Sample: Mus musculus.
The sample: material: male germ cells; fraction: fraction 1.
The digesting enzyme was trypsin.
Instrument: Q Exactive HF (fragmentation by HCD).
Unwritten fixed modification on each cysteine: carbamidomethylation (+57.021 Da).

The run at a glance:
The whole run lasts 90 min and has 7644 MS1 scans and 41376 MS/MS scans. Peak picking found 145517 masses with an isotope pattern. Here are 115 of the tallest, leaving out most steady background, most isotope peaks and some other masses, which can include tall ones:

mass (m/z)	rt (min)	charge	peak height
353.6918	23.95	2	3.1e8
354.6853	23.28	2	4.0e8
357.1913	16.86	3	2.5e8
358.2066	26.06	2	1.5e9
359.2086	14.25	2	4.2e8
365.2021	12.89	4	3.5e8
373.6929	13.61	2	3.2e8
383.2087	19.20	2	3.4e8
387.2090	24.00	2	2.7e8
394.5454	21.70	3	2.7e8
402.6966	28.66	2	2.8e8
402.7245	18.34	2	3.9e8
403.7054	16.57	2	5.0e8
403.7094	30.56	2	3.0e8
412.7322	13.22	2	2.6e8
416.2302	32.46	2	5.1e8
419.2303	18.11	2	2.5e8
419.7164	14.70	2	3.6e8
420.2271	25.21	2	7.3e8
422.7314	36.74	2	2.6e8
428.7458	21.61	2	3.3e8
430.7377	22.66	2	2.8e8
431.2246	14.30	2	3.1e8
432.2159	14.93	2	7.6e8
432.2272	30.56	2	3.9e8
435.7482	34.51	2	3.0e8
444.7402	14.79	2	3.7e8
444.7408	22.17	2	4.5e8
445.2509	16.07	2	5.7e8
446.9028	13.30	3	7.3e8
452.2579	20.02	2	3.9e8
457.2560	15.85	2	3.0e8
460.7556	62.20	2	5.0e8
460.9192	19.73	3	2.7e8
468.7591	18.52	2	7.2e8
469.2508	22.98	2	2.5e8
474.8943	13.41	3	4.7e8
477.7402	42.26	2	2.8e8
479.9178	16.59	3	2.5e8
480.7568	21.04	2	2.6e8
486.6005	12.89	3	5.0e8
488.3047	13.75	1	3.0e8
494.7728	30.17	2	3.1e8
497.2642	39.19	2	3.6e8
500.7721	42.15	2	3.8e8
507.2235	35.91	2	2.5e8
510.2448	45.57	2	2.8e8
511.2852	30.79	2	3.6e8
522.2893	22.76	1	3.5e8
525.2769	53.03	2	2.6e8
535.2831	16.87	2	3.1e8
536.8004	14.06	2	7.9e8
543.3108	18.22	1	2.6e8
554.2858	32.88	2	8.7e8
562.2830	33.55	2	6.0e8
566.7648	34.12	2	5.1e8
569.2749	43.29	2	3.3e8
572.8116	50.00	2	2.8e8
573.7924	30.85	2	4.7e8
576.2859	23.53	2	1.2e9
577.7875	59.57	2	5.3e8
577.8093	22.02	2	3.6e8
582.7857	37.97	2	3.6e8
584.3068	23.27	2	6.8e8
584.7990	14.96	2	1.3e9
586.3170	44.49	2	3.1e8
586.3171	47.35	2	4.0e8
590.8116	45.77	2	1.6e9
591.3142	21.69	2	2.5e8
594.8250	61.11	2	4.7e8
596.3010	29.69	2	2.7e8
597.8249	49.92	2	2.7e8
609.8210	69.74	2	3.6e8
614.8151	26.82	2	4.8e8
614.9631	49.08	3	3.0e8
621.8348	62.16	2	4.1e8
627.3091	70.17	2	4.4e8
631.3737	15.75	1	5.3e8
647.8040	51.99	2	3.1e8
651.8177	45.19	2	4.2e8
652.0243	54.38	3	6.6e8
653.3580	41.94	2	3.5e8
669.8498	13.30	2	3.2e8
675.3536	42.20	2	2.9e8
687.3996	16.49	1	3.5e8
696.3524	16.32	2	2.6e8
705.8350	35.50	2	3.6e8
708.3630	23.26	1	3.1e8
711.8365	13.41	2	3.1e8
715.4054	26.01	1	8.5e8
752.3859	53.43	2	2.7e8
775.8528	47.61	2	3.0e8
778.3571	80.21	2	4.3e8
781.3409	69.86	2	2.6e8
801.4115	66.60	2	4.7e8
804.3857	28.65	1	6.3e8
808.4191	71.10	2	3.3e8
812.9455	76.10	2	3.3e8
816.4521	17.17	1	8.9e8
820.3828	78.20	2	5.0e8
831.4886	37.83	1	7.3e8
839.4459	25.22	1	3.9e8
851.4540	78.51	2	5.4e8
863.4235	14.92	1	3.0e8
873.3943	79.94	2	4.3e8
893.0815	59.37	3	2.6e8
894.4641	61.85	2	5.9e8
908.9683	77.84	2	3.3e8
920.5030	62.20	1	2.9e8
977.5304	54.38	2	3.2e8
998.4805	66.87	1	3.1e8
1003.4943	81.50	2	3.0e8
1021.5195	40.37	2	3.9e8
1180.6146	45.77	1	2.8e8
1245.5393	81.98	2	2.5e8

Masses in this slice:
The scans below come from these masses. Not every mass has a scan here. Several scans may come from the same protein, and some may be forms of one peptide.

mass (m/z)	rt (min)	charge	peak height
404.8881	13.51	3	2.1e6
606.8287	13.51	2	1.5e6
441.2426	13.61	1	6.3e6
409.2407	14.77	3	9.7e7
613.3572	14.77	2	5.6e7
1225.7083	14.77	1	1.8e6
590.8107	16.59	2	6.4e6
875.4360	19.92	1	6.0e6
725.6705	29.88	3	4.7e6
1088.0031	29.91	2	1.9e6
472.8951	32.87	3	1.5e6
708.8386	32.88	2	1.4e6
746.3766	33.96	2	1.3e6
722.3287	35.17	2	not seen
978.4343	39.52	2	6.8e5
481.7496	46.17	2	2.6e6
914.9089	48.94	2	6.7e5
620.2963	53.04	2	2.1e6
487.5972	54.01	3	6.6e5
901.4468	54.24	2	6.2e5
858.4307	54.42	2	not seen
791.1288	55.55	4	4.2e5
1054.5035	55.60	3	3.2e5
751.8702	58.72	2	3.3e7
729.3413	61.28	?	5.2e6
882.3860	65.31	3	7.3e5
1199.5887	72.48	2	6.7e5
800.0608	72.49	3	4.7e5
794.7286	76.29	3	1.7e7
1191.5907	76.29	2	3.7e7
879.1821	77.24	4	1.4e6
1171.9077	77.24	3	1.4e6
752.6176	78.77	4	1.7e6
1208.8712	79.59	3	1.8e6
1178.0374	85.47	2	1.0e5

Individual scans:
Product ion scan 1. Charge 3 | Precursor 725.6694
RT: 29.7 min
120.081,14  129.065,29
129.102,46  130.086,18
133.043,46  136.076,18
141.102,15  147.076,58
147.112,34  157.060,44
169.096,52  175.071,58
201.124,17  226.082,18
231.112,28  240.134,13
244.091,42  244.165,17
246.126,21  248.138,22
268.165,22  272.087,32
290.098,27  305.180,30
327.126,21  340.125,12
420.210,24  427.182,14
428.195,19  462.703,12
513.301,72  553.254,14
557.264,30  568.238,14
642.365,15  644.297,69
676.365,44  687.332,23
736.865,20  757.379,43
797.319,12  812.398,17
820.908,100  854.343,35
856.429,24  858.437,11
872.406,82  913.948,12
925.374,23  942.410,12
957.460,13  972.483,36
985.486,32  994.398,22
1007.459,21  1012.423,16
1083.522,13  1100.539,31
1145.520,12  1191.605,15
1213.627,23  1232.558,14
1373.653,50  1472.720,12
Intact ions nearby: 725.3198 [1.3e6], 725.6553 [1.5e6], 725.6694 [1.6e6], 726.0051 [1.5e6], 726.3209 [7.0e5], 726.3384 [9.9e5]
Peak identities: y1-H2O+ 129.102 | y1-NH3+ 130.086 | C(cam) immonium 133.043 | a2+ 147.076 | y1+ 147.112 | b2-H2O+ 157.060 | b2+ 175.071 | int. APA 240.134 | b3-H2O+ 244.091 | y2+ 244.165 | int. PAV 268.165 | int. SSD-H2O 272.087 | int. SSD 290.098 | int. PAVC 428.195 | y5+ 642.365 | y11++ 687.332 | y12++ 736.865 | y14-NH3++ 812.398 | y14++ 820.908 | y15++ 856.429 | y7+ 858.437 | y16++ 913.948 | y17++ 957.460 | y8+ 972.483 | y9-NH3+ 1083.522 | y9+ 1100.539 | y10+ 1213.627 | y11+ 1373.653 | y12+ 1472.720
Proposed peptides:
  SSSSDAPAVCLQNSENQRPK (prob. 0.99)
From: WD repeat and HMG-box DNA-binding protein 1 (Wdhd1, P59328)

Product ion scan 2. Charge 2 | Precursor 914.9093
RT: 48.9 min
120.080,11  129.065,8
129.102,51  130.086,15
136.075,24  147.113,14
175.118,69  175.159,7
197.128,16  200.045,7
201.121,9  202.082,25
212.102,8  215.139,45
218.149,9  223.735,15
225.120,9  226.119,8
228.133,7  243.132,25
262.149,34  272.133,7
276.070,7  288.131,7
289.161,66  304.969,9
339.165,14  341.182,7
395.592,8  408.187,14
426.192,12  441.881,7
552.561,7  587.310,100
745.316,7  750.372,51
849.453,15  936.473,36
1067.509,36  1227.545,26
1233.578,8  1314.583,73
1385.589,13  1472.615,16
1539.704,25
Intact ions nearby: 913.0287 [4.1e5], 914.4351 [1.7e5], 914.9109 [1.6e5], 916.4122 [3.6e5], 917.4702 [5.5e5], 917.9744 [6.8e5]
Peak identities: Y immonium 136.075 | y1+ 175.118 | int. PV 197.128 | int. NS 202.082 | a2+ 215.139 | b2-H2O+ 225.120 | int. IN 228.133 | b2+ 243.132 | y2+ 262.149 | b3-H2O+ 339.165 | b4-H2O+ 426.192 | y5+ 587.310 | y6+ 750.372 | y7+ 849.453 | y8+ 936.473 | y9+ 1067.509 | y10+ 1227.545 | y11+ 1314.583
Proposed peptides:
  EINSASCMSVYPVESR (prob. 0.99)
From: Protein TASOR 2 (Tasor2, Q5DTT3)

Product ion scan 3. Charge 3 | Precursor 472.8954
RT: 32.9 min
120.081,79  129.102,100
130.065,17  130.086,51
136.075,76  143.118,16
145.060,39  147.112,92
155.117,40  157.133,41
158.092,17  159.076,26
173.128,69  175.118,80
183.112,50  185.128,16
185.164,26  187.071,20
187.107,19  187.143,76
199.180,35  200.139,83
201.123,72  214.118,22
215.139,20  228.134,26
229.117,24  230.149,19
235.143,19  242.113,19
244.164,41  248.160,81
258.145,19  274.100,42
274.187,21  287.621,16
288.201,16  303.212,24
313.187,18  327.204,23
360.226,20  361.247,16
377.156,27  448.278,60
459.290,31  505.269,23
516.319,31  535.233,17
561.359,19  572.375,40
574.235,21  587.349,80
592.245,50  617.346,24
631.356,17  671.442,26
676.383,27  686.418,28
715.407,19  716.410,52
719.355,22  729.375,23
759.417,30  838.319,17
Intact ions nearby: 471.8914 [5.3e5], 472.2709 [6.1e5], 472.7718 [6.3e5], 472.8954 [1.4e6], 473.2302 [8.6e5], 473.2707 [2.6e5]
Peak identities: y1-H2O+ 129.102 | y1-NH3+ 130.086 | y1+ 147.112 | y2-H2O+ 230.149 | y2+ 248.160 | y3+ 361.247 | b3-H2O+ 377.156 | y4+ 448.278 | y5+ 561.359 | b5-H2O+ 592.245 | y6+ 676.383 | b7-H2O+ 838.319
Proposed peptides:
  EQHQSMDISLTK (prob. 0.99)
From: Protein Daple (Ccdc88c, Q6VGS5)

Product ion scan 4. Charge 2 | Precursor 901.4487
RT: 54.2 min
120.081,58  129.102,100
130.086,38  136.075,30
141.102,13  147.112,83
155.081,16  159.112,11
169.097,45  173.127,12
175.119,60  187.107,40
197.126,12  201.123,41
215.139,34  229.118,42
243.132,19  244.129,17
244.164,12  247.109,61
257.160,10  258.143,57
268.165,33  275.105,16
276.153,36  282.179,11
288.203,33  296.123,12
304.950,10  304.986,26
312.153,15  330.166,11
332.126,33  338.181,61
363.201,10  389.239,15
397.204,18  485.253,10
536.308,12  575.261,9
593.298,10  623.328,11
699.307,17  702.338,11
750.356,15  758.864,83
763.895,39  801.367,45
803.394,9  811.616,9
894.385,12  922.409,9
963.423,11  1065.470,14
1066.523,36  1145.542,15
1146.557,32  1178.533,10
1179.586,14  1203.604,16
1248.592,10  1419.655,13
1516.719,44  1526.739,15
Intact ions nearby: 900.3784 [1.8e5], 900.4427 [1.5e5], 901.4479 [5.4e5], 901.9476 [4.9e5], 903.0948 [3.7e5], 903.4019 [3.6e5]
Peak identities: F immonium 120.081 | y1-H2O+ 129.102 | y1-NH3+ 130.086 | y1+ 147.112 | a2+ 159.112 | b2-H2O+ 169.097 | int. LS-CO 173.127 | b2+ 187.107 | int. VP 197.126 | int. LS 201.123 | int. LE-CO 215.139 | int. LE 243.132 | y2-H2O+ 258.143 | b3-H2O+ 268.165 | y2+ 276.153 | y3+ 389.239 | y4+ 536.308 | y10-H2O++ 593.298 | y5+ 623.328 | y13-NH3++ 750.356 | y13++ 758.864 | y9+ 1066.523 | b11+ 1179.586 | y10+ 1203.604 | b12-H2O+ 1248.592 | y12+ 1419.655 | y13+ 1516.719 | b14+ 1526.739
Proposed peptides:
  VSVPSEHSENLSFLEK (prob. 0.99)
From: Protein TASOR 2 (Tasor2, Q5DTT3)

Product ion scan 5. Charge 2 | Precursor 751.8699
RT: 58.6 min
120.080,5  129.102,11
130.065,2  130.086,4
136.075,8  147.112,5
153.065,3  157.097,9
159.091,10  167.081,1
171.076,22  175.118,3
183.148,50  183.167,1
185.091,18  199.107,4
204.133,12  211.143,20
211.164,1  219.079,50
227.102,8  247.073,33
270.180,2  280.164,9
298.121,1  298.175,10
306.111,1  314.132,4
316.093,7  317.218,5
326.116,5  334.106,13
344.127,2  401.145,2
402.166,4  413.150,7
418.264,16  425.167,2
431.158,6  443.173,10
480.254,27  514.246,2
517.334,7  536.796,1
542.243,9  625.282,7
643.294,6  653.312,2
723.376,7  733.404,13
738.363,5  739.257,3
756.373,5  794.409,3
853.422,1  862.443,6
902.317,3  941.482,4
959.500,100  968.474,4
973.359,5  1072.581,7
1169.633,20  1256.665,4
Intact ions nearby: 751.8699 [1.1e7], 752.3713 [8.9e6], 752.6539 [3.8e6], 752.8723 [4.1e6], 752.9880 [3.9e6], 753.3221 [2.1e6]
Peak identities: y1-H2O+ 129.102 | y1-NH3+ 130.086 | y1+ 147.112 | int. SP-CO 157.097 | int. SP-H2O 167.081 | int. PL-CO 183.148 | int. SP 185.091 | int. PE-CO 199.107 | y2+ 204.133 | int. PL 211.143 | a2+ 219.079 | int. PE 227.102 | b2+ 247.073 | int. SPL-H2O 280.164 | int. SPL 298.175 | a3+ 306.111 | int. PES 314.132 | b3-H2O+ 316.093 | y3+ 317.218 | b3+ 334.106 | b4-H2O+ 413.150 | y4+ 418.264 | b4+ 431.158 | int. PESE 443.173 | y9++ 480.254 | y5+ 517.334 | y10++ 536.796 | int. PESEV 542.243 | int. PESEVT 643.294 | int. PLPESE 653.312 | y7+ 733.404 | y8+ 862.443 | y9-H2O+ 941.482 | y9+ 959.500 | y10+ 1072.581 | y11+ 1169.633 | y12+ 1256.665
Proposed peptides:
  DMSPLPESEVTLGK (prob. 0.99)
From: Microtubule-associated protein 4 (Map4, P27546)

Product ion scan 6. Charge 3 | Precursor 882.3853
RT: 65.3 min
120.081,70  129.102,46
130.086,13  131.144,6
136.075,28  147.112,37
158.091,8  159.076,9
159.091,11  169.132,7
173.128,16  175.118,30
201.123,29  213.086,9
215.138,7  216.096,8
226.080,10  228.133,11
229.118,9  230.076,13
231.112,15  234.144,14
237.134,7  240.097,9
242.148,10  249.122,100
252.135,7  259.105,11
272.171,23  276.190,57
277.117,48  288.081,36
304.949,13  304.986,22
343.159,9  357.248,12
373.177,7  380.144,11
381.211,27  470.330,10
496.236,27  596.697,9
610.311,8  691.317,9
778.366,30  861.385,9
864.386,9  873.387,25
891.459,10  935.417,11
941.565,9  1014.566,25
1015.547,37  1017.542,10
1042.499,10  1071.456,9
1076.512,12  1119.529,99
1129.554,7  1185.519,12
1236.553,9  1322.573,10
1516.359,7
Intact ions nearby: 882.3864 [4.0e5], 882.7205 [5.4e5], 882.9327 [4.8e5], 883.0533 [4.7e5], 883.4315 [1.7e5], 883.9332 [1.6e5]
Peak identities: F immonium 120.081 | y1-H2O+ 129.102 | y1-NH3+ 130.086 | y1+ 147.112 | y2+ 234.144 | a2+ 249.122 | b2-H2O+ 259.105 | b2+ 277.117 | int. N[Deamidated]GD 288.081 | y3+ 381.211 | y4+ 496.236 | y16++ 935.417 | y10+ 1185.519 | y11+ 1322.573
Proposed peptides:
  EFLN[Deamidated]GDVFSQNAHSCQNTVDFSK (prob. 0.65)
  EFLNGDVFSQN[Deamidated]AHSCQNTVDFSK (prob. 0.20)
  EFLNGDVFSQ[Deamidated]NAHSCQNTVDFSK (prob. 0.05)
From: Protein TASOR 2 (Tasor2, Q5DTT3)

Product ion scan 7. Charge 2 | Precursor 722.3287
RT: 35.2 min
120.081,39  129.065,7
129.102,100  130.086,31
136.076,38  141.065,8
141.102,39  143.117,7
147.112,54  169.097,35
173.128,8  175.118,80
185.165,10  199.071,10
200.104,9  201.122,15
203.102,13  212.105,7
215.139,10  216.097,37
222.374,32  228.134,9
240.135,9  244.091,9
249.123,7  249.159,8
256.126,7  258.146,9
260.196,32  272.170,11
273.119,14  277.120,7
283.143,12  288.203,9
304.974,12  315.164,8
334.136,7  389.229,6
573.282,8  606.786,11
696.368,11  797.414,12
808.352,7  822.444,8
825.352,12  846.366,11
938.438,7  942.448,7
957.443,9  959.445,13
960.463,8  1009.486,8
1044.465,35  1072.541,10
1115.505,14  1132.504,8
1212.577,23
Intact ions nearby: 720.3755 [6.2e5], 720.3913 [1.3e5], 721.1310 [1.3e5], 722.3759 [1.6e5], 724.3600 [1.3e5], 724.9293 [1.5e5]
Peak identities: F immonium 120.081 | y1+ 175.118 | a2+ 203.102 | y11++ 606.786 | y6+ 696.368 | y7+ 797.414 | y8+ 957.443 | y9+ 1044.465 | y10+ 1115.505 | y11+ 1212.577
Proposed peptides:
  TEPASCTSTVFSR picked at isotope +1 (prob. 0.99)
From: BRCA1-A complex subunit Abraxas 1 (Abraxas1, Q8BPZ8)

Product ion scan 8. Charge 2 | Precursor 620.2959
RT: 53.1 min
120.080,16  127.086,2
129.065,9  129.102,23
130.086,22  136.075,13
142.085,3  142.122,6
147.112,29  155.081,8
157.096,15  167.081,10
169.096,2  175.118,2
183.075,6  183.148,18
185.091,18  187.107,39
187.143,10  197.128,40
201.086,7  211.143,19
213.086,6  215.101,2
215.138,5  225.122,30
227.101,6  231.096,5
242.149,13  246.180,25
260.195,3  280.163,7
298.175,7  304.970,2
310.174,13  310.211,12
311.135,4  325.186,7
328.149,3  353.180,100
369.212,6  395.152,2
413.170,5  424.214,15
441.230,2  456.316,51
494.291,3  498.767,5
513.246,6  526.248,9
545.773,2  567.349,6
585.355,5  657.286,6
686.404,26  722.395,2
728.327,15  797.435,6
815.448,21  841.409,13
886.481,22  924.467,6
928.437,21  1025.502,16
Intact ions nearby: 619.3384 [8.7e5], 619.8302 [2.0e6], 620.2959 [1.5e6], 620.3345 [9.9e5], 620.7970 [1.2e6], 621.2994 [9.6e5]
Peak identities: y1-H2O+ 129.102 | y1-NH3+ 130.086 | Y immonium 136.075 | y1+ 147.112 | a2+ 187.107 | b2+ 215.101 | int. PSL-H2O 280.163 | int. PSL 298.175 | y2+ 310.174 | int. PSLA 369.212 | y9++ 513.246 | y4+ 526.248 | y5+ 657.286 | y6+ 728.327 | y7+ 841.409 | y8+ 928.437 | y9+ 1025.502
Proposed peptides:
  DVPSLAMSEYK (prob. 0.99)
From: Protein TASOR 2 (Tasor2, Q5DTT3)

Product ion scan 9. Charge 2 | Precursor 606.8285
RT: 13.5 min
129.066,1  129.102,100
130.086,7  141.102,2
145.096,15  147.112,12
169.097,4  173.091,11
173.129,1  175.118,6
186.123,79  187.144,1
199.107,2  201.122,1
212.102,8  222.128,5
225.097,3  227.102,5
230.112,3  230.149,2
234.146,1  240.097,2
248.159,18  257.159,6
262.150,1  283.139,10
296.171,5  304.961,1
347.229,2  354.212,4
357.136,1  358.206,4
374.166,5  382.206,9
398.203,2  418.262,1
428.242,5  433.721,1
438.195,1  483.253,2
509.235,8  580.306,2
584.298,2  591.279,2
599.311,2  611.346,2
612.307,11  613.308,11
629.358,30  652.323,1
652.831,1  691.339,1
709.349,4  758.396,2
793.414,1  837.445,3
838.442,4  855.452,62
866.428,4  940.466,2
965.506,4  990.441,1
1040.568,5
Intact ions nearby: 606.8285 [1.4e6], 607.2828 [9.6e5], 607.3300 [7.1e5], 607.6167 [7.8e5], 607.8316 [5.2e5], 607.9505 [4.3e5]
Peak identities: y1-H2O+ 129.102 | y1-NH3+ 130.086 | a2+ 145.096 | y1+ 147.112 | b2+ 173.091 | b3-H2O+ 212.102 | b3+ 230.112 | y2-H2O+ 230.149 | y2+ 248.159 | int. AGK 257.159 | int. PNA 283.139 | y3+ 347.229 | int. AGKP 354.212 | b4+ 358.206 | int. PNAV 382.206 | b8++ 398.203 | y4+ 418.262 | b9++ 433.721 | int. PEPN 438.195 | b10++ 483.253 | int. PEPNA 509.235 | b6+ 584.298 | y6-H2O+ 611.346 | y6+ 629.358 | y7+ 758.396 | y8-H2O+ 837.445 | a9+ 838.442 | y8+ 855.452 | b9+ 866.428 | b10+ 965.506 | y10+ 1040.568
Proposed peptides:
  TAGKPEPNAVTK (prob. 0.99)
From: Microtubule-associated protein 4 (Map4, P27546)

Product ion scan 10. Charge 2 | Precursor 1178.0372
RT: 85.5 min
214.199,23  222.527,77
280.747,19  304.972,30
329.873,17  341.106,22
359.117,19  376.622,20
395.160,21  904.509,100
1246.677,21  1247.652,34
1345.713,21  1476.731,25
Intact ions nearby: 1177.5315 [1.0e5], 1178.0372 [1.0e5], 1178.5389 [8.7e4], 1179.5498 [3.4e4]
Peak identities: b3-H2O+ 341.106 | b3+ 359.117 | y8+ 904.509 | y11+ 1246.677 | y12+ 1345.713
Proposed peptides:
  EDNVECMMVNLDPVTLAFEK picked at isotope +1 (prob. 0.60)
From: Protein TASOR 2 (Tasor2, Q5DTT3), if the peptide is right

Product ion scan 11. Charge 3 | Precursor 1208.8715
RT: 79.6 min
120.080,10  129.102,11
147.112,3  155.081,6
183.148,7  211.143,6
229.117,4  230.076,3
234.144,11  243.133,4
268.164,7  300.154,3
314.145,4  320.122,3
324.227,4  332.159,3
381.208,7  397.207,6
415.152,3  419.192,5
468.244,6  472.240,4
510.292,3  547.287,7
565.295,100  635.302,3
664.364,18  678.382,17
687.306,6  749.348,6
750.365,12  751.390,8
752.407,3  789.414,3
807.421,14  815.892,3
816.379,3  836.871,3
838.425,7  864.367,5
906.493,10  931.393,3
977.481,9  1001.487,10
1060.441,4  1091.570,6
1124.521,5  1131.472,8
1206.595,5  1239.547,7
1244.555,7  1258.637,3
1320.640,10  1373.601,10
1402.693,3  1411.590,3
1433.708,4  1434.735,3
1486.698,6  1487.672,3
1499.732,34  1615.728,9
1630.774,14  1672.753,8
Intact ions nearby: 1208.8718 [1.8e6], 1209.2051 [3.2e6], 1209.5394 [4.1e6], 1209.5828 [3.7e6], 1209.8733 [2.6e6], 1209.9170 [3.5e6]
Peak identities: F immonium 120.080 | y1-H2O+ 129.102 | y1+ 147.112 | int. IP-CO 183.148 | int. IP 211.143 | b2+ 229.117 | int. ND 230.076 | y2+ 234.144 | int. EI 243.133 | int. AVE 300.154 | int. FDG 320.122 | int. PSF 332.159 | y3+ 381.208 | int. PSFS 419.192 | y4+ 468.244 | b4+ 472.240 | y5-H2O+ 547.287 | y5+ 565.295 | b5+ 635.302 | y6+ 678.382 | b6+ 749.348 | y7-H2O+ 789.414 | y7+ 807.421 | b7+ 864.367 | y8+ 906.493 | y10+ 1091.570 | b9+ 1124.521 | y11+ 1206.595 | b10+ 1239.547 | y12+ 1320.640 | b12+ 1411.590 | y13+ 1433.708
Proposed peptides:
  VEKDYNDLFDGDDTSSAGDFLNDNAVEIPSFSK (prob. 0.99)
From: WD repeat and HMG-box DNA-binding protein 1 (Wdhd1, P59328)
Likely interfering peptide: KLDDQSEDEALELEGPLIMPGSGSIYSSPGLYSK, 3+, precursor 1209.25. Ions: y3+ 397.207 | y4+ 510.292 | y6+ 664.364 | y7+ 751.390 | y8+ 838.425 | b8+ 931.393 | y9+ 1001.487 | b9+ 1060.441 | b10+ 1131.472 | b11+ 1244.555 | b12+ 1373.601 | y15+ 1499.732 | b14+ 1615.728 | y16+ 1630.774 | b15+ 1672.753

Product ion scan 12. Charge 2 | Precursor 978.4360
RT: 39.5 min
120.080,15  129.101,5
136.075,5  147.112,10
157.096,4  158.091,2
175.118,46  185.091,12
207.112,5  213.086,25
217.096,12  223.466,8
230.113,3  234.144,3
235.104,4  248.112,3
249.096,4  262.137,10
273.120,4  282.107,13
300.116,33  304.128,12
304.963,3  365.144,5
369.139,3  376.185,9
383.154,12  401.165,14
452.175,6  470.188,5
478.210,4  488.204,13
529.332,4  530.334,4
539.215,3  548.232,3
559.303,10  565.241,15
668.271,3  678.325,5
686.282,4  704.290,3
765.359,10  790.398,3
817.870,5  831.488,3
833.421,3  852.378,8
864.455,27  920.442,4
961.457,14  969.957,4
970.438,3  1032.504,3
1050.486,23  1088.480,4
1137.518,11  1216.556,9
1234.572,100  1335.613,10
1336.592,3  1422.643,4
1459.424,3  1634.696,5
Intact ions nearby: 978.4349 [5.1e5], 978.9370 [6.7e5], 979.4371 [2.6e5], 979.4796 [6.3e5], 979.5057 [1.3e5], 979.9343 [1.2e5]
Peak identities: F immonium 120.080 | y1-H2O+ 129.101 | y1+ 147.112 | int. SP-CO 157.096 | int. SP 185.091 | a2+ 207.112 | int. PD 213.086 | b2-H2O+ 217.096 | b2+ 235.104 | y2+ 262.137 | int. SPD-H2O 282.107 | int. SPD 300.116 | b3-H2O+ 304.128 | int. PDST 401.165 | y4+ 478.210 | y5+ 565.241 | y6+ 678.325 | b7-H2O+ 704.290 | y7+ 765.359 | y16++ 817.870 | y8+ 852.378 | y10+ 1050.486 | y11+ 1137.518 | y12-H2O+ 1216.556 | y12+ 1234.572 | y13+ 1335.613 | y14+ 1422.643
Proposed peptides:
  FSSPDSTPSPTSSLSSEDK (prob. 0.99)
From: Protein Daple (Ccdc88c, Q6VGS5)

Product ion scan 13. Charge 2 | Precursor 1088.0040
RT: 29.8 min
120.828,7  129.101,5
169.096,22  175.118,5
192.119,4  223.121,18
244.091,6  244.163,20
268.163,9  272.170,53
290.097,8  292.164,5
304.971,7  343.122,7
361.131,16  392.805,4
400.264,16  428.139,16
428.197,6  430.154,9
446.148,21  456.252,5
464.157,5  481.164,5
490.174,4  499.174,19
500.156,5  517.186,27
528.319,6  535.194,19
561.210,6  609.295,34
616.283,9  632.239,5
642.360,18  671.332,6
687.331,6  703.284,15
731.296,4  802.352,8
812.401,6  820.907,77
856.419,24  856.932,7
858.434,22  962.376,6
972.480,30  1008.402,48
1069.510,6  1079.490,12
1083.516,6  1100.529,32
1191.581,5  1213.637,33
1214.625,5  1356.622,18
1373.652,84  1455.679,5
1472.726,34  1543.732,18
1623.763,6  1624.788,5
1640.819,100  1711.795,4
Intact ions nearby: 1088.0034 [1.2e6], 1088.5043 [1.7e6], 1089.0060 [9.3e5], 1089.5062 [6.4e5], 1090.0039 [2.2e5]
Same neutral mass as scan 1, at another charge and at about the same time. Shared peaks include that scan's y8+, y9+, y10+, y11+, y11++, y12+, y14++ and y15++.
Peak identities: y1-H2O+ 129.101 | int. AP 169.096 | b3-H2O+ 244.091 | y2+ 244.163 | int. PAV 268.163 | int. SSD 290.097 | int. SSDA 361.131 | y3+ 400.264 | b5-H2O+ 446.148 | b5+ 464.157 | b6-H2O+ 517.186 | y4+ 528.319 | b6+ 535.194 | b7+ 632.239 | y5+ 642.360 | y11++ 687.331 | b8+ 703.284 | b9+ 802.352 | y14-NH3++ 812.401 | y14++ 820.907 | y15++ 856.419 | y7+ 858.434 | b10+ 962.376 | y8+ 972.480 | precursor-NH3++ 1079.490 | y9-NH3+ 1083.516 | y9+ 1100.529 | y10+ 1213.637 | y11-NH3+ 1356.622 | y11+ 1373.652 | y12-NH3+ 1455.679 | y12+ 1472.726 | y13+ 1543.732 | y14-NH3+ 1623.763 | y14+ 1640.819
Proposed peptides:
  SSSSDAPAVCLQNSENQRPK (prob. 0.99)
From: WD repeat and HMG-box DNA-binding protein 1 (Wdhd1, P59328)

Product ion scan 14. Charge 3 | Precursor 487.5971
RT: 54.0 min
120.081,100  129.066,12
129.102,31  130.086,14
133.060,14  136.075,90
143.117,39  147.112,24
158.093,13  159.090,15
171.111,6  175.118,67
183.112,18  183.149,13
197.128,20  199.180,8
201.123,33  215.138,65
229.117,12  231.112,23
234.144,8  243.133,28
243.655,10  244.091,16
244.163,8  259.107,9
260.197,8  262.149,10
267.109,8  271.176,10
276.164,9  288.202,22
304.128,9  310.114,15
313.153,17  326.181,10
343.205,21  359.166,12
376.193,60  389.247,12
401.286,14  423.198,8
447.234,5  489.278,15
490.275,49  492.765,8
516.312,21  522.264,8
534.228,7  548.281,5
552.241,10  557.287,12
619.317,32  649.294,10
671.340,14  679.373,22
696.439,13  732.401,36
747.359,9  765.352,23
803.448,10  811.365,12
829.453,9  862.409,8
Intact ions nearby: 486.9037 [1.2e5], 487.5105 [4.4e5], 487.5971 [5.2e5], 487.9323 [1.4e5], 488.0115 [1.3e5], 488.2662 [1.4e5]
Peak identities: y1-NH3+ 158.093 | y1+ 175.118 | y4++ 243.655 | b2+ 244.091 | y2+ 276.164 | y3+ 389.247 | b8-NH3++ 423.198 | y6+ 696.439 | b7+ 765.352 | b8+ 862.409
Proposed peptides:
  N[Deamidated]QVLHGDPLPLTR (prob. 0.75)
From: WD repeat and HMG-box DNA-binding protein 1 (Wdhd1, P59328), if the peptide is right

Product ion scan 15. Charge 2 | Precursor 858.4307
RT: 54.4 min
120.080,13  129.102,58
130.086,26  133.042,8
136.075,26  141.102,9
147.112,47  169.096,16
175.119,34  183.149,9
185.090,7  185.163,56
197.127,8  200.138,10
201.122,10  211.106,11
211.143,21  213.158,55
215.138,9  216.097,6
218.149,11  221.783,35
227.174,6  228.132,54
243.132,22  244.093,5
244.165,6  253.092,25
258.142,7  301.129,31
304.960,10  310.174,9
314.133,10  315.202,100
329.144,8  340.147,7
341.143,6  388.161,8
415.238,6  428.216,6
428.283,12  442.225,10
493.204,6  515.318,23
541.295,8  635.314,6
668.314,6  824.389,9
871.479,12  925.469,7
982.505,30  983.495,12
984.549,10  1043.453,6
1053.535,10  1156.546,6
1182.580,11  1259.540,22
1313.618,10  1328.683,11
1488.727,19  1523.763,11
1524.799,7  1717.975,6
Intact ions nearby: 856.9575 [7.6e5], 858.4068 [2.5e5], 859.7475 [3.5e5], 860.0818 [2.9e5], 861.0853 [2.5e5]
Peak identities: y1-H2O+ 129.102 | y1-NH3+ 130.086 | C(cam) immonium 133.042 | y1+ 147.112 | a2+ 200.138 | y2-NH3+ 201.122 | b2-NH3+ 211.106 | y2+ 218.149 | b2+ 228.132 | y3+ 315.202 | b3+ 388.161 | y4+ 428.283 | y5+ 515.318 | y8+ 871.479 | y9+ 984.549 | y12+ 1328.683 | y13+ 1488.727
Proposed peptides:
  VQCNTELNELSLPAK (prob. 0.99)
From: Protein TASOR 2 (Tasor2, Q5DTT3)

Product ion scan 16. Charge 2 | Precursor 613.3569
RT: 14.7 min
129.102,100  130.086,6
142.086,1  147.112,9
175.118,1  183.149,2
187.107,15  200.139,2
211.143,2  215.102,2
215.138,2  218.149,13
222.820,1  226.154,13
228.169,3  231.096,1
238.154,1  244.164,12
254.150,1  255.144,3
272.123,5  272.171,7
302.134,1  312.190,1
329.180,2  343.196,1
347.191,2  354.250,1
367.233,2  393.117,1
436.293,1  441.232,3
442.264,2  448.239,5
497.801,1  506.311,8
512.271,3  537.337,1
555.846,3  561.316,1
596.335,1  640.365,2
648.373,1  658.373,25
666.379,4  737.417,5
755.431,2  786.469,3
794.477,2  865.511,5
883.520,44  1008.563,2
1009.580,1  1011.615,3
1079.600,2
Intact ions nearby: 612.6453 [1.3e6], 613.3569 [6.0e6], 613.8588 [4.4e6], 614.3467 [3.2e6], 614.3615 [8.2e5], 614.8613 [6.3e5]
Peak identities: y1-H2O+ 129.102 | y1-NH3+ 130.086 | y1+ 147.112 | int. PI-CO 183.149 | a2+ 187.107 | y2-H2O+ 200.139 | int. PI 211.143 | b2+ 215.102 | int. IT 215.138 | y2+ 218.149 | int. KP 226.154 | int. VK 228.169 | int. TE 231.096 | int. TEA 302.134 | int. PIT 312.190 | y3-H2O+ 329.180 | b3+ 343.196 | y3+ 347.191 | int. KPK 354.250 | int. PITE 441.232 | y8++ 442.264 | y4+ 448.239 | y9-NH3++ 497.801 | y9++ 506.311 | int. PITEA 512.271 | int. PKPIT 537.337 | y10++ 555.846 | y5+ 561.316 | y6-H2O+ 640.365 | b6-NH3+ 648.373 | y6+ 658.373 | int. PKPITE 666.379 | y7+ 786.469 | y8-H2O+ 865.511 | y8+ 883.520 | b9+ 1008.563 | y9+ 1011.615 | b10+ 1079.600
Proposed peptides:
  DVKPKPITEAK (prob. 0.99)
From: Microtubule-associated protein 4 (Map4, P27546)

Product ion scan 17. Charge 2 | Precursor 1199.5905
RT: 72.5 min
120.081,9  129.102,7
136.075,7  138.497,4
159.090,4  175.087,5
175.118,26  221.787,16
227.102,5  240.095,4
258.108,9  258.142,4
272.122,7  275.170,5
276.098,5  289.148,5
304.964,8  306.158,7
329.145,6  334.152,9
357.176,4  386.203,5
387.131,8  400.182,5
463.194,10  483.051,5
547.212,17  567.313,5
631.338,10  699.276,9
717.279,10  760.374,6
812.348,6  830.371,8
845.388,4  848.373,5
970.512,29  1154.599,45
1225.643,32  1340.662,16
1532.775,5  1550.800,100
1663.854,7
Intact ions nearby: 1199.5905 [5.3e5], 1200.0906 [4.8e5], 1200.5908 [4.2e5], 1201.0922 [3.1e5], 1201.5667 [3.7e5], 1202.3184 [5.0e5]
Peak identities: y1-H2O+ 129.102 | int. EQ-H2O 240.095 | int. EQ 258.108 | y2-NH3+ 258.142 | b3+ 272.122 | y2+ 275.170 | int. QM[Oxidation] 276.098 | int. AEQ 329.145 | int. LEN 357.176 | y3-H2O+ 386.203 | b4+ 400.182 | b5+ 547.212 | int. PLENL 567.313 | y5+ 631.338 | b7-H2O+ 717.279 | y6+ 760.374 | b8-H2O+ 830.371 | b8+ 848.373 | y8+ 970.512 | y10+ 1154.599 | y11+ 1225.643 | y12+ 1340.662 | y14-H2O+ 1532.775 | y14+ 1550.800 | y15+ 1663.854
Proposed peptides:
  AAEQM[Oxidation]STLPIDAPSPLENLEQK (prob. 0.99)
From: Microtubule-associated protein 4 (Map4, P27546)

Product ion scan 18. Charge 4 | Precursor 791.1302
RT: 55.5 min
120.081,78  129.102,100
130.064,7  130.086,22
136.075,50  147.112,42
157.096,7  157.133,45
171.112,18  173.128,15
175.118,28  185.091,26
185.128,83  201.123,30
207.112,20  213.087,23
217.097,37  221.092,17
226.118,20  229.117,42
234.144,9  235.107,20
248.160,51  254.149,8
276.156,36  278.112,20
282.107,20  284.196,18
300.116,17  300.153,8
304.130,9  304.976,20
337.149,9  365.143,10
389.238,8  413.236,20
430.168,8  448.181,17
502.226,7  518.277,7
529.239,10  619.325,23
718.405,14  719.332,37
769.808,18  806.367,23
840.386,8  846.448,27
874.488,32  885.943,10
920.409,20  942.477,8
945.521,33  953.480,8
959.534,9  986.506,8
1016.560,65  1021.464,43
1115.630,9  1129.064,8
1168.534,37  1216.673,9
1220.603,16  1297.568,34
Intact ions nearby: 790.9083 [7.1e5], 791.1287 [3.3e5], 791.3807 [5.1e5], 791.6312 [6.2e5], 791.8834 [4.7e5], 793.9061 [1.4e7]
Peak identities: F immonium 120.081 | y1-H2O+ 129.102 | y1-NH3+ 130.086 | y1+ 147.112 | a2+ 207.112 | b2-H2O+ 217.097 | b2+ 235.107 | y2+ 248.160 | int. SPD-H2O 282.107 | int. LAV 284.196 | int. SPD 300.116 | int. AVE 300.153 | b3-H2O+ 304.130 | int. LAVE 413.236 | y8+ 846.448 | y16++ 885.943 | y17++ 942.477 | y9+ 959.534 | y23++ 1220.603
Proposed peptides:
  FSSPDSTPSPTSSLSSEDKQHLAVELADTK (prob. 0.90)
From: Protein Daple (Ccdc88c, Q6VGS5)
Likely interfering peptide: YGGSTVAAGVVTEIKE, 2+, precursor 790.91. Ions: b2+ 221.092 | y2+ 276.156 | b3+ 278.112 | b4+ 365.143 | y3+ 389.238 | y4+ 518.277 | y5+ 619.325 | y8+ 874.488 | y9+ 945.521 | y10+ 1016.560 | y11+ 1115.630 | y12+ 1216.673

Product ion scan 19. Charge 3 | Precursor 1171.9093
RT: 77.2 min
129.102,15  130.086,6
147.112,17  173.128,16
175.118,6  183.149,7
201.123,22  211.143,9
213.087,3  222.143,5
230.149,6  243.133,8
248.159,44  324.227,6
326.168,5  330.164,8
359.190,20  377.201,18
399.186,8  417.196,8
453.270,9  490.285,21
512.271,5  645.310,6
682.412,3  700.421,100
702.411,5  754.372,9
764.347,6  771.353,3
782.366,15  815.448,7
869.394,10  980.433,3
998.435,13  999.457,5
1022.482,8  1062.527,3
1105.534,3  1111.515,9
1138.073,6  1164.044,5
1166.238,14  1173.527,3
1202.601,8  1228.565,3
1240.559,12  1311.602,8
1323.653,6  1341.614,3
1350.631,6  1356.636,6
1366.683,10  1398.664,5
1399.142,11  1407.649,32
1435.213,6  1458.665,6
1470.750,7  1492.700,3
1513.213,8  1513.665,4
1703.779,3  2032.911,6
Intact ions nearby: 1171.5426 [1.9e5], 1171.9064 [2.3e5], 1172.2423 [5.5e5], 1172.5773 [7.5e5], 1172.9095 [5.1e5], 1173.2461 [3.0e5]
Peak identities: y1-H2O+ 129.102 | y1-NH3+ 130.086 | y1+ 147.112 | a2+ 173.128 | int. PL-CO 183.149 | b2+ 201.123 | int. PL 211.143 | int. DP 213.087 | y2-H2O+ 230.149 | int. LE 243.133 | y2+ 248.159 | int. PLL 324.227 | int. DPL 326.168 | b3+ 330.164 | y3-H2O+ 359.190 | y3+ 377.201 | b4-H2O+ 399.186 | b4+ 417.196 | int. PLLE 453.270 | y4+ 490.285 | b5-H2O+ 512.271 | b6+ 645.310 | y6-H2O+ 682.412 | y6+ 700.421 | a7+ 754.372 | b7-H2O+ 764.347 | b7+ 782.366 | y7+ 815.448 | b8+ 869.394 | b9-H2O+ 980.433 | b9+ 998.435 | b18++ 1022.482 | b10+ 1111.515 | b21++ 1164.044 | precursor-NH3+++ 1166.238 | b22++ 1228.565 | b11+ 1240.559 | b12+ 1311.602 | b25-NH3++ 1341.614 | y25++ 1366.683 | b26-NH3++ 1399.142 | b26++ 1407.649 | y26++ 1435.213 | b13+ 1458.665 | y14+ 1470.750 | y27++ 1492.700
Proposed peptides:
  SLESLDHSEIEAFSNVERPSVEGSVDPLLETK (prob. 0.99)
From: Protein TASOR 2 (Tasor2, Q5DTT3)

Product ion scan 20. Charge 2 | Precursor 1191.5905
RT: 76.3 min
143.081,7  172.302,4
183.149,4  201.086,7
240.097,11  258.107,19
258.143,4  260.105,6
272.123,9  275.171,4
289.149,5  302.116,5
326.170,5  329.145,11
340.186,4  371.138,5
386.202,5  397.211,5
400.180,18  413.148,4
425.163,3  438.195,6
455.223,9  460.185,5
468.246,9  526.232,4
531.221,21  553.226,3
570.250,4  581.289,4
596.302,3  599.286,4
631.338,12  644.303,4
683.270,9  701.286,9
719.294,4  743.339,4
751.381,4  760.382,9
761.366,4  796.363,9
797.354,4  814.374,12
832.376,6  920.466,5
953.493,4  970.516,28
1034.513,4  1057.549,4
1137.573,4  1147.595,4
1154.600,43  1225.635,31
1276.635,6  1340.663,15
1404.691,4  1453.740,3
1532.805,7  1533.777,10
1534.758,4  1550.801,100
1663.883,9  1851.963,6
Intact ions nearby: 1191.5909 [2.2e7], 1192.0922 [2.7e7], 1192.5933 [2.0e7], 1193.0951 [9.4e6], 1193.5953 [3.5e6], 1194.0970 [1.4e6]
Against scan 17, the neutral mass is about 16.00 Da lighter. Recurring here: that scan's y5+, y6+, y8+, y10+, y11+, y12+, y14+ and y15+. Shifted by that mass: that scan's b5+ to 531.221, b8+ to 832.376.
Peak identities: b2+ 143.081 | int. AE 201.086 | int. EQ-H2O 240.097 | int. EQ 258.107 | y2-NH3+ 258.143 | int. QM 260.105 | b3+ 272.123 | y2+ 275.171 | int. PID 326.170 | int. AEQ 329.145 | int. PLE 340.186 | y3-H2O+ 386.202 | b4+ 400.180 | int. AEQM 460.185 | b5+ 531.221 | int. PIDAPS 581.289 | y5+ 631.338 | b7-H2O+ 701.286 | b7+ 719.294 | y6+ 760.382 | b8-H2O+ 814.374 | b8+ 832.376 | y8-NH3+ 953.493 | y8+ 970.516 | y9+ 1057.549 | y10-NH3+ 1137.573 | y10+ 1154.600 | y11+ 1225.635 | y12+ 1340.663 | y13+ 1453.740 | y14-NH3+ 1533.777 | y14+ 1550.801 | y15+ 1663.883 | y17+ 1851.963
Proposed peptides:
  AAEQMSTLPIDAPSPLENLEQK (prob. 0.99)
From: Microtubule-associated protein 4 (Map4, P27546)

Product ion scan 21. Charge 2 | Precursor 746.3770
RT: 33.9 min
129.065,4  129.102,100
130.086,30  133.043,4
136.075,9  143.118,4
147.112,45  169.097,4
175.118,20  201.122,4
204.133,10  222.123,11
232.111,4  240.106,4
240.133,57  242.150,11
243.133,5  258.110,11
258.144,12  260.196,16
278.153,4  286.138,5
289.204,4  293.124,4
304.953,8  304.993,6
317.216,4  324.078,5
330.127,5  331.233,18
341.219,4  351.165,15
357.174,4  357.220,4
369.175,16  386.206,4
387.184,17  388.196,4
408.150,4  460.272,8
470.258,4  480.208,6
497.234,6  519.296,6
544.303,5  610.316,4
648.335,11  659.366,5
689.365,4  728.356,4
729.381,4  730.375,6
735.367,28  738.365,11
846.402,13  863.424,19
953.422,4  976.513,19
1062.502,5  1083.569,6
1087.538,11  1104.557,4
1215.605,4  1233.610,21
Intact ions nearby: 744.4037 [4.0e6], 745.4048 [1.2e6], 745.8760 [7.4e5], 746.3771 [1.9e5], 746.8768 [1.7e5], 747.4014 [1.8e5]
Peak identities: y1-H2O+ 129.102 | y1-NH3+ 130.086 | y1+ 147.112 | b2-H2O+ 240.133 | int. QL 242.150 | b2+ 258.144 | y2+ 260.196 | y3+ 331.233 | b3-H2O+ 369.175 | b3+ 387.184 | y4+ 460.272 | b4-H2O+ 497.234 | b5-H2O+ 610.316 | y6+ 648.335 | y7+ 735.367 | b6-H2O+ 738.365 | y8-NH3+ 846.402 | y8+ 863.424 | y9+ 976.513 | y10-NH3+ 1087.538 | y10+ 1104.557 | y11-H2O+ 1215.605 | y11+ 1233.610
Proposed peptides:
  EKEQLQSGMEALK picked at isotope +1 (prob. 0.99)
From: Protein Daple (Ccdc88c, Q6VGS5)

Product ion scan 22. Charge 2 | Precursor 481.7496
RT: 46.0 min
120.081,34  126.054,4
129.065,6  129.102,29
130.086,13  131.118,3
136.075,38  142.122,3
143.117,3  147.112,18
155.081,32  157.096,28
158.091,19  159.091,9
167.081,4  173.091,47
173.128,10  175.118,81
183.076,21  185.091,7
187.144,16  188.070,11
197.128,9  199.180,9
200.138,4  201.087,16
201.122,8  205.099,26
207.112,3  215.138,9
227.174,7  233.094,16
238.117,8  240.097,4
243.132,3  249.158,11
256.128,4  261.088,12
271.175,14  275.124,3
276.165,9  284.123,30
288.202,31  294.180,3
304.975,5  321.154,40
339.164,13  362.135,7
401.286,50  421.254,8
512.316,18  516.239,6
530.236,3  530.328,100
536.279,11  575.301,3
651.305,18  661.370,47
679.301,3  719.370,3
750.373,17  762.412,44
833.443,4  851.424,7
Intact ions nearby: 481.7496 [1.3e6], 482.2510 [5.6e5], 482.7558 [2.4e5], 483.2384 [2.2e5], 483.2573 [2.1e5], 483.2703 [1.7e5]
Peak identities: y1-NH3+ 158.091 | a2+ 173.091 | y1+ 175.118 | b2-H2O+ 183.076 | int. LL-CO 199.180 | b2+ 201.087 | int. TM-CO 205.099 | int. EL-CO 215.138 | int. LL 227.174 | int. TM 233.094 | int. EL 243.132 | int. ME 261.088 | y2-NH3+ 271.175 | b3-H2O+ 284.123 | y2+ 288.202 | int. TME 362.135 | y3+ 401.286 | y4-H2O+ 512.316 | y4+ 530.328 | y5+ 661.370 | y6+ 762.412
Proposed peptides:
  EATMELLR (prob. 0.99)
From: Protein Daple (Ccdc88c, Q6VGS5)

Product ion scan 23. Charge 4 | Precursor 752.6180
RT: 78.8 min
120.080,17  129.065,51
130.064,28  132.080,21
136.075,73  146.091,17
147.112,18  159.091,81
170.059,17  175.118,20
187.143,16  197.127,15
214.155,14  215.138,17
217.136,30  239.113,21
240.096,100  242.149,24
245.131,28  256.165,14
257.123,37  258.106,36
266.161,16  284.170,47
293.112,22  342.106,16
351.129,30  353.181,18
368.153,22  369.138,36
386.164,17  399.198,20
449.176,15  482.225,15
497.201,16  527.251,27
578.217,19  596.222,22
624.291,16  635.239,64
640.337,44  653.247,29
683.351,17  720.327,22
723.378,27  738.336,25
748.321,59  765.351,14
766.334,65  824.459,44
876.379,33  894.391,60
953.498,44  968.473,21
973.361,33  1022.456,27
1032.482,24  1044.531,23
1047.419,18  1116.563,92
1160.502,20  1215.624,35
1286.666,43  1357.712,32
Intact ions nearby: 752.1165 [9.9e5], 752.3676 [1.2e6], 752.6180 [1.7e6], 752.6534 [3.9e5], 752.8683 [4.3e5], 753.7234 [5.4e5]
Peak identities: Y immonium 136.075 | y1+ 147.112 | int. LQ-CO 214.155 | int. QE-H2O 240.096 | int. LQ 242.149 | int. LAA 256.165 | int. QQ 257.123 | int. QE 258.106 | y2-H2O+ 266.161 | y2+ 284.170 | int. YE 293.112 | int. QQE-H2O 368.153 | int. QQE 386.164 | y3+ 399.198 | b4-H2O+ 449.176 | y4+ 527.251 | b5-H2O+ 578.217 | b5+ 596.222 | b6-H2O+ 635.239 | y5+ 640.337 | b6+ 653.247 | a7+ 738.336 | b7-H2O+ 748.321 | b7+ 766.334 | y7+ 824.459 | b8-H2O+ 876.379 | b8+ 894.391 | y8+ 953.498 | b9+ 1022.456 | y9+ 1116.563 | y10+ 1215.624 | y11+ 1286.666 | y12+ 1357.712
Proposed peptides:
  EAEHEGLQQQQEQLAAVYEALLQDHK picked at isotope +2 (prob. 0.99)
From: Protein Daple (Ccdc88c, Q6VGS5)

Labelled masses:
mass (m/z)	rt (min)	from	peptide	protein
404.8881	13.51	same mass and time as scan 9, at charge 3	TAGKPEPNAVTK	Map4
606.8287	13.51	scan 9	TAGKPEPNAVTK	Map4
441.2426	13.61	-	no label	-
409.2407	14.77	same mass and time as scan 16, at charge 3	DVKPKPITEAK	Map4
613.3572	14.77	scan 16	DVKPKPITEAK	Map4
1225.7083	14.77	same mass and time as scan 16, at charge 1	DVKPKPITEAK	Map4
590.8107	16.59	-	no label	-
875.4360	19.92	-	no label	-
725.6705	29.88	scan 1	SSSSDAPAVCLQNSENQRPK	Wdhd1
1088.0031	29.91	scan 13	SSSSDAPAVCLQNSENQRPK	Wdhd1
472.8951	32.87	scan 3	EQHQSMDISLTK	Ccdc88c
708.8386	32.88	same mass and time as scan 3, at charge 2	EQHQSMDISLTK	Ccdc88c
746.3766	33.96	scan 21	EKEQLQSGMEALK picked at isotope +1	Ccdc88c
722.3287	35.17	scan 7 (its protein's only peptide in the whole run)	TEPASCTSTVFSR picked at isotope +1	Abraxas1 (rests on one peptide)
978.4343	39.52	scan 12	FSSPDSTPSPTSSLSSEDK	Ccdc88c
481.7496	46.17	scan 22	EATMELLR	Ccdc88c
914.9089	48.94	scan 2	EINSASCMSVYPVESR	Tasor2
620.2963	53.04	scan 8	DVPSLAMSEYK	Tasor2
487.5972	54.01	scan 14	N[Deamidated]QVLHGDPLPLTR (uncertain)	Wdhd1, if the peptide is right
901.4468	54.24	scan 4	VSVPSEHSENLSFLEK	Tasor2
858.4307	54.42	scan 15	VQCNTELNELSLPAK	Tasor2
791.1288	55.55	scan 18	FSSPDSTPSPTSSLSSEDKQHLAVELADTK	Ccdc88c
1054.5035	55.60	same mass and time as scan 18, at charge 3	FSSPDSTPSPTSSLSSEDKQHLAVELADTK	Ccdc88c
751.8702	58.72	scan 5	DMSPLPESEVTLGK	Map4
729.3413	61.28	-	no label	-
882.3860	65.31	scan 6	EFLN[Deamidated]GDVFSQNAHSCQNTVDFSK (uncertain)	Tasor2
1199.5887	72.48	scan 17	AAEQM[Oxidation]STLPIDAPSPLENLEQK	Map4
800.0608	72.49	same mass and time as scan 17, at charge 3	AAEQM[Oxidation]STLPIDAPSPLENLEQK	Map4
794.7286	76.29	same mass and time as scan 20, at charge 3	AAEQMSTLPIDAPSPLENLEQK	Map4
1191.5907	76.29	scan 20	AAEQMSTLPIDAPSPLENLEQK	Map4
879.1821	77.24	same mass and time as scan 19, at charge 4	SLESLDHSEIEAFSNVERPSVEGSVDPLLETK	Tasor2
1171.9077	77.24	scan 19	SLESLDHSEIEAFSNVERPSVEGSVDPLLETK	Tasor2
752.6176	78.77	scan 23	EAEHEGLQQQQEQLAAVYEALLQDHK picked at isotope +2	Ccdc88c
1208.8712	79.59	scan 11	VEKDYNDLFDGDDTSSAGDFLNDNAVEIPSFSK	Wdhd1
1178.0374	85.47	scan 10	EDNVECMMVNLDPVTLAFEK picked at isotope +1 (uncertain)	Tasor2, if the peptide is right

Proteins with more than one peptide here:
- Scans 1, 11 and 13: 2 peptides of WD repeat and HMG-box DNA-binding protein 1 (Wdhd1, P59328). These scans cover residues 319-351 and 989-1008 of its 1117 residues. Scan 14 may belong here too.
- Scans 2, 4, 6, 8, 15 and 19: 6 peptides of Protein TASOR 2 (Tasor2, Q5DTT3). These scans cover residues 822-853, 1104-1114, 1330-1345, 1470-1500 and 1705-1727 of its 2382 residues. Scan 10 may belong here too.
- Scans 3, 12, 18, 21, 22 and 23: 6 peptides of Protein Daple (Ccdc88c, Q6VGS5). These scans cover residues 231-260, 537-549, 1038-1045, 1138-1163 and 1296-1307 of its 2009 residues.
- Scans 5, 9, 16, 17 and 20: 4 peptides of Microtubule-associated protein 4 (Map4, P27546). These scans cover residues 473-486, 604-625, 743-753 and 938-949 of its 1125 residues.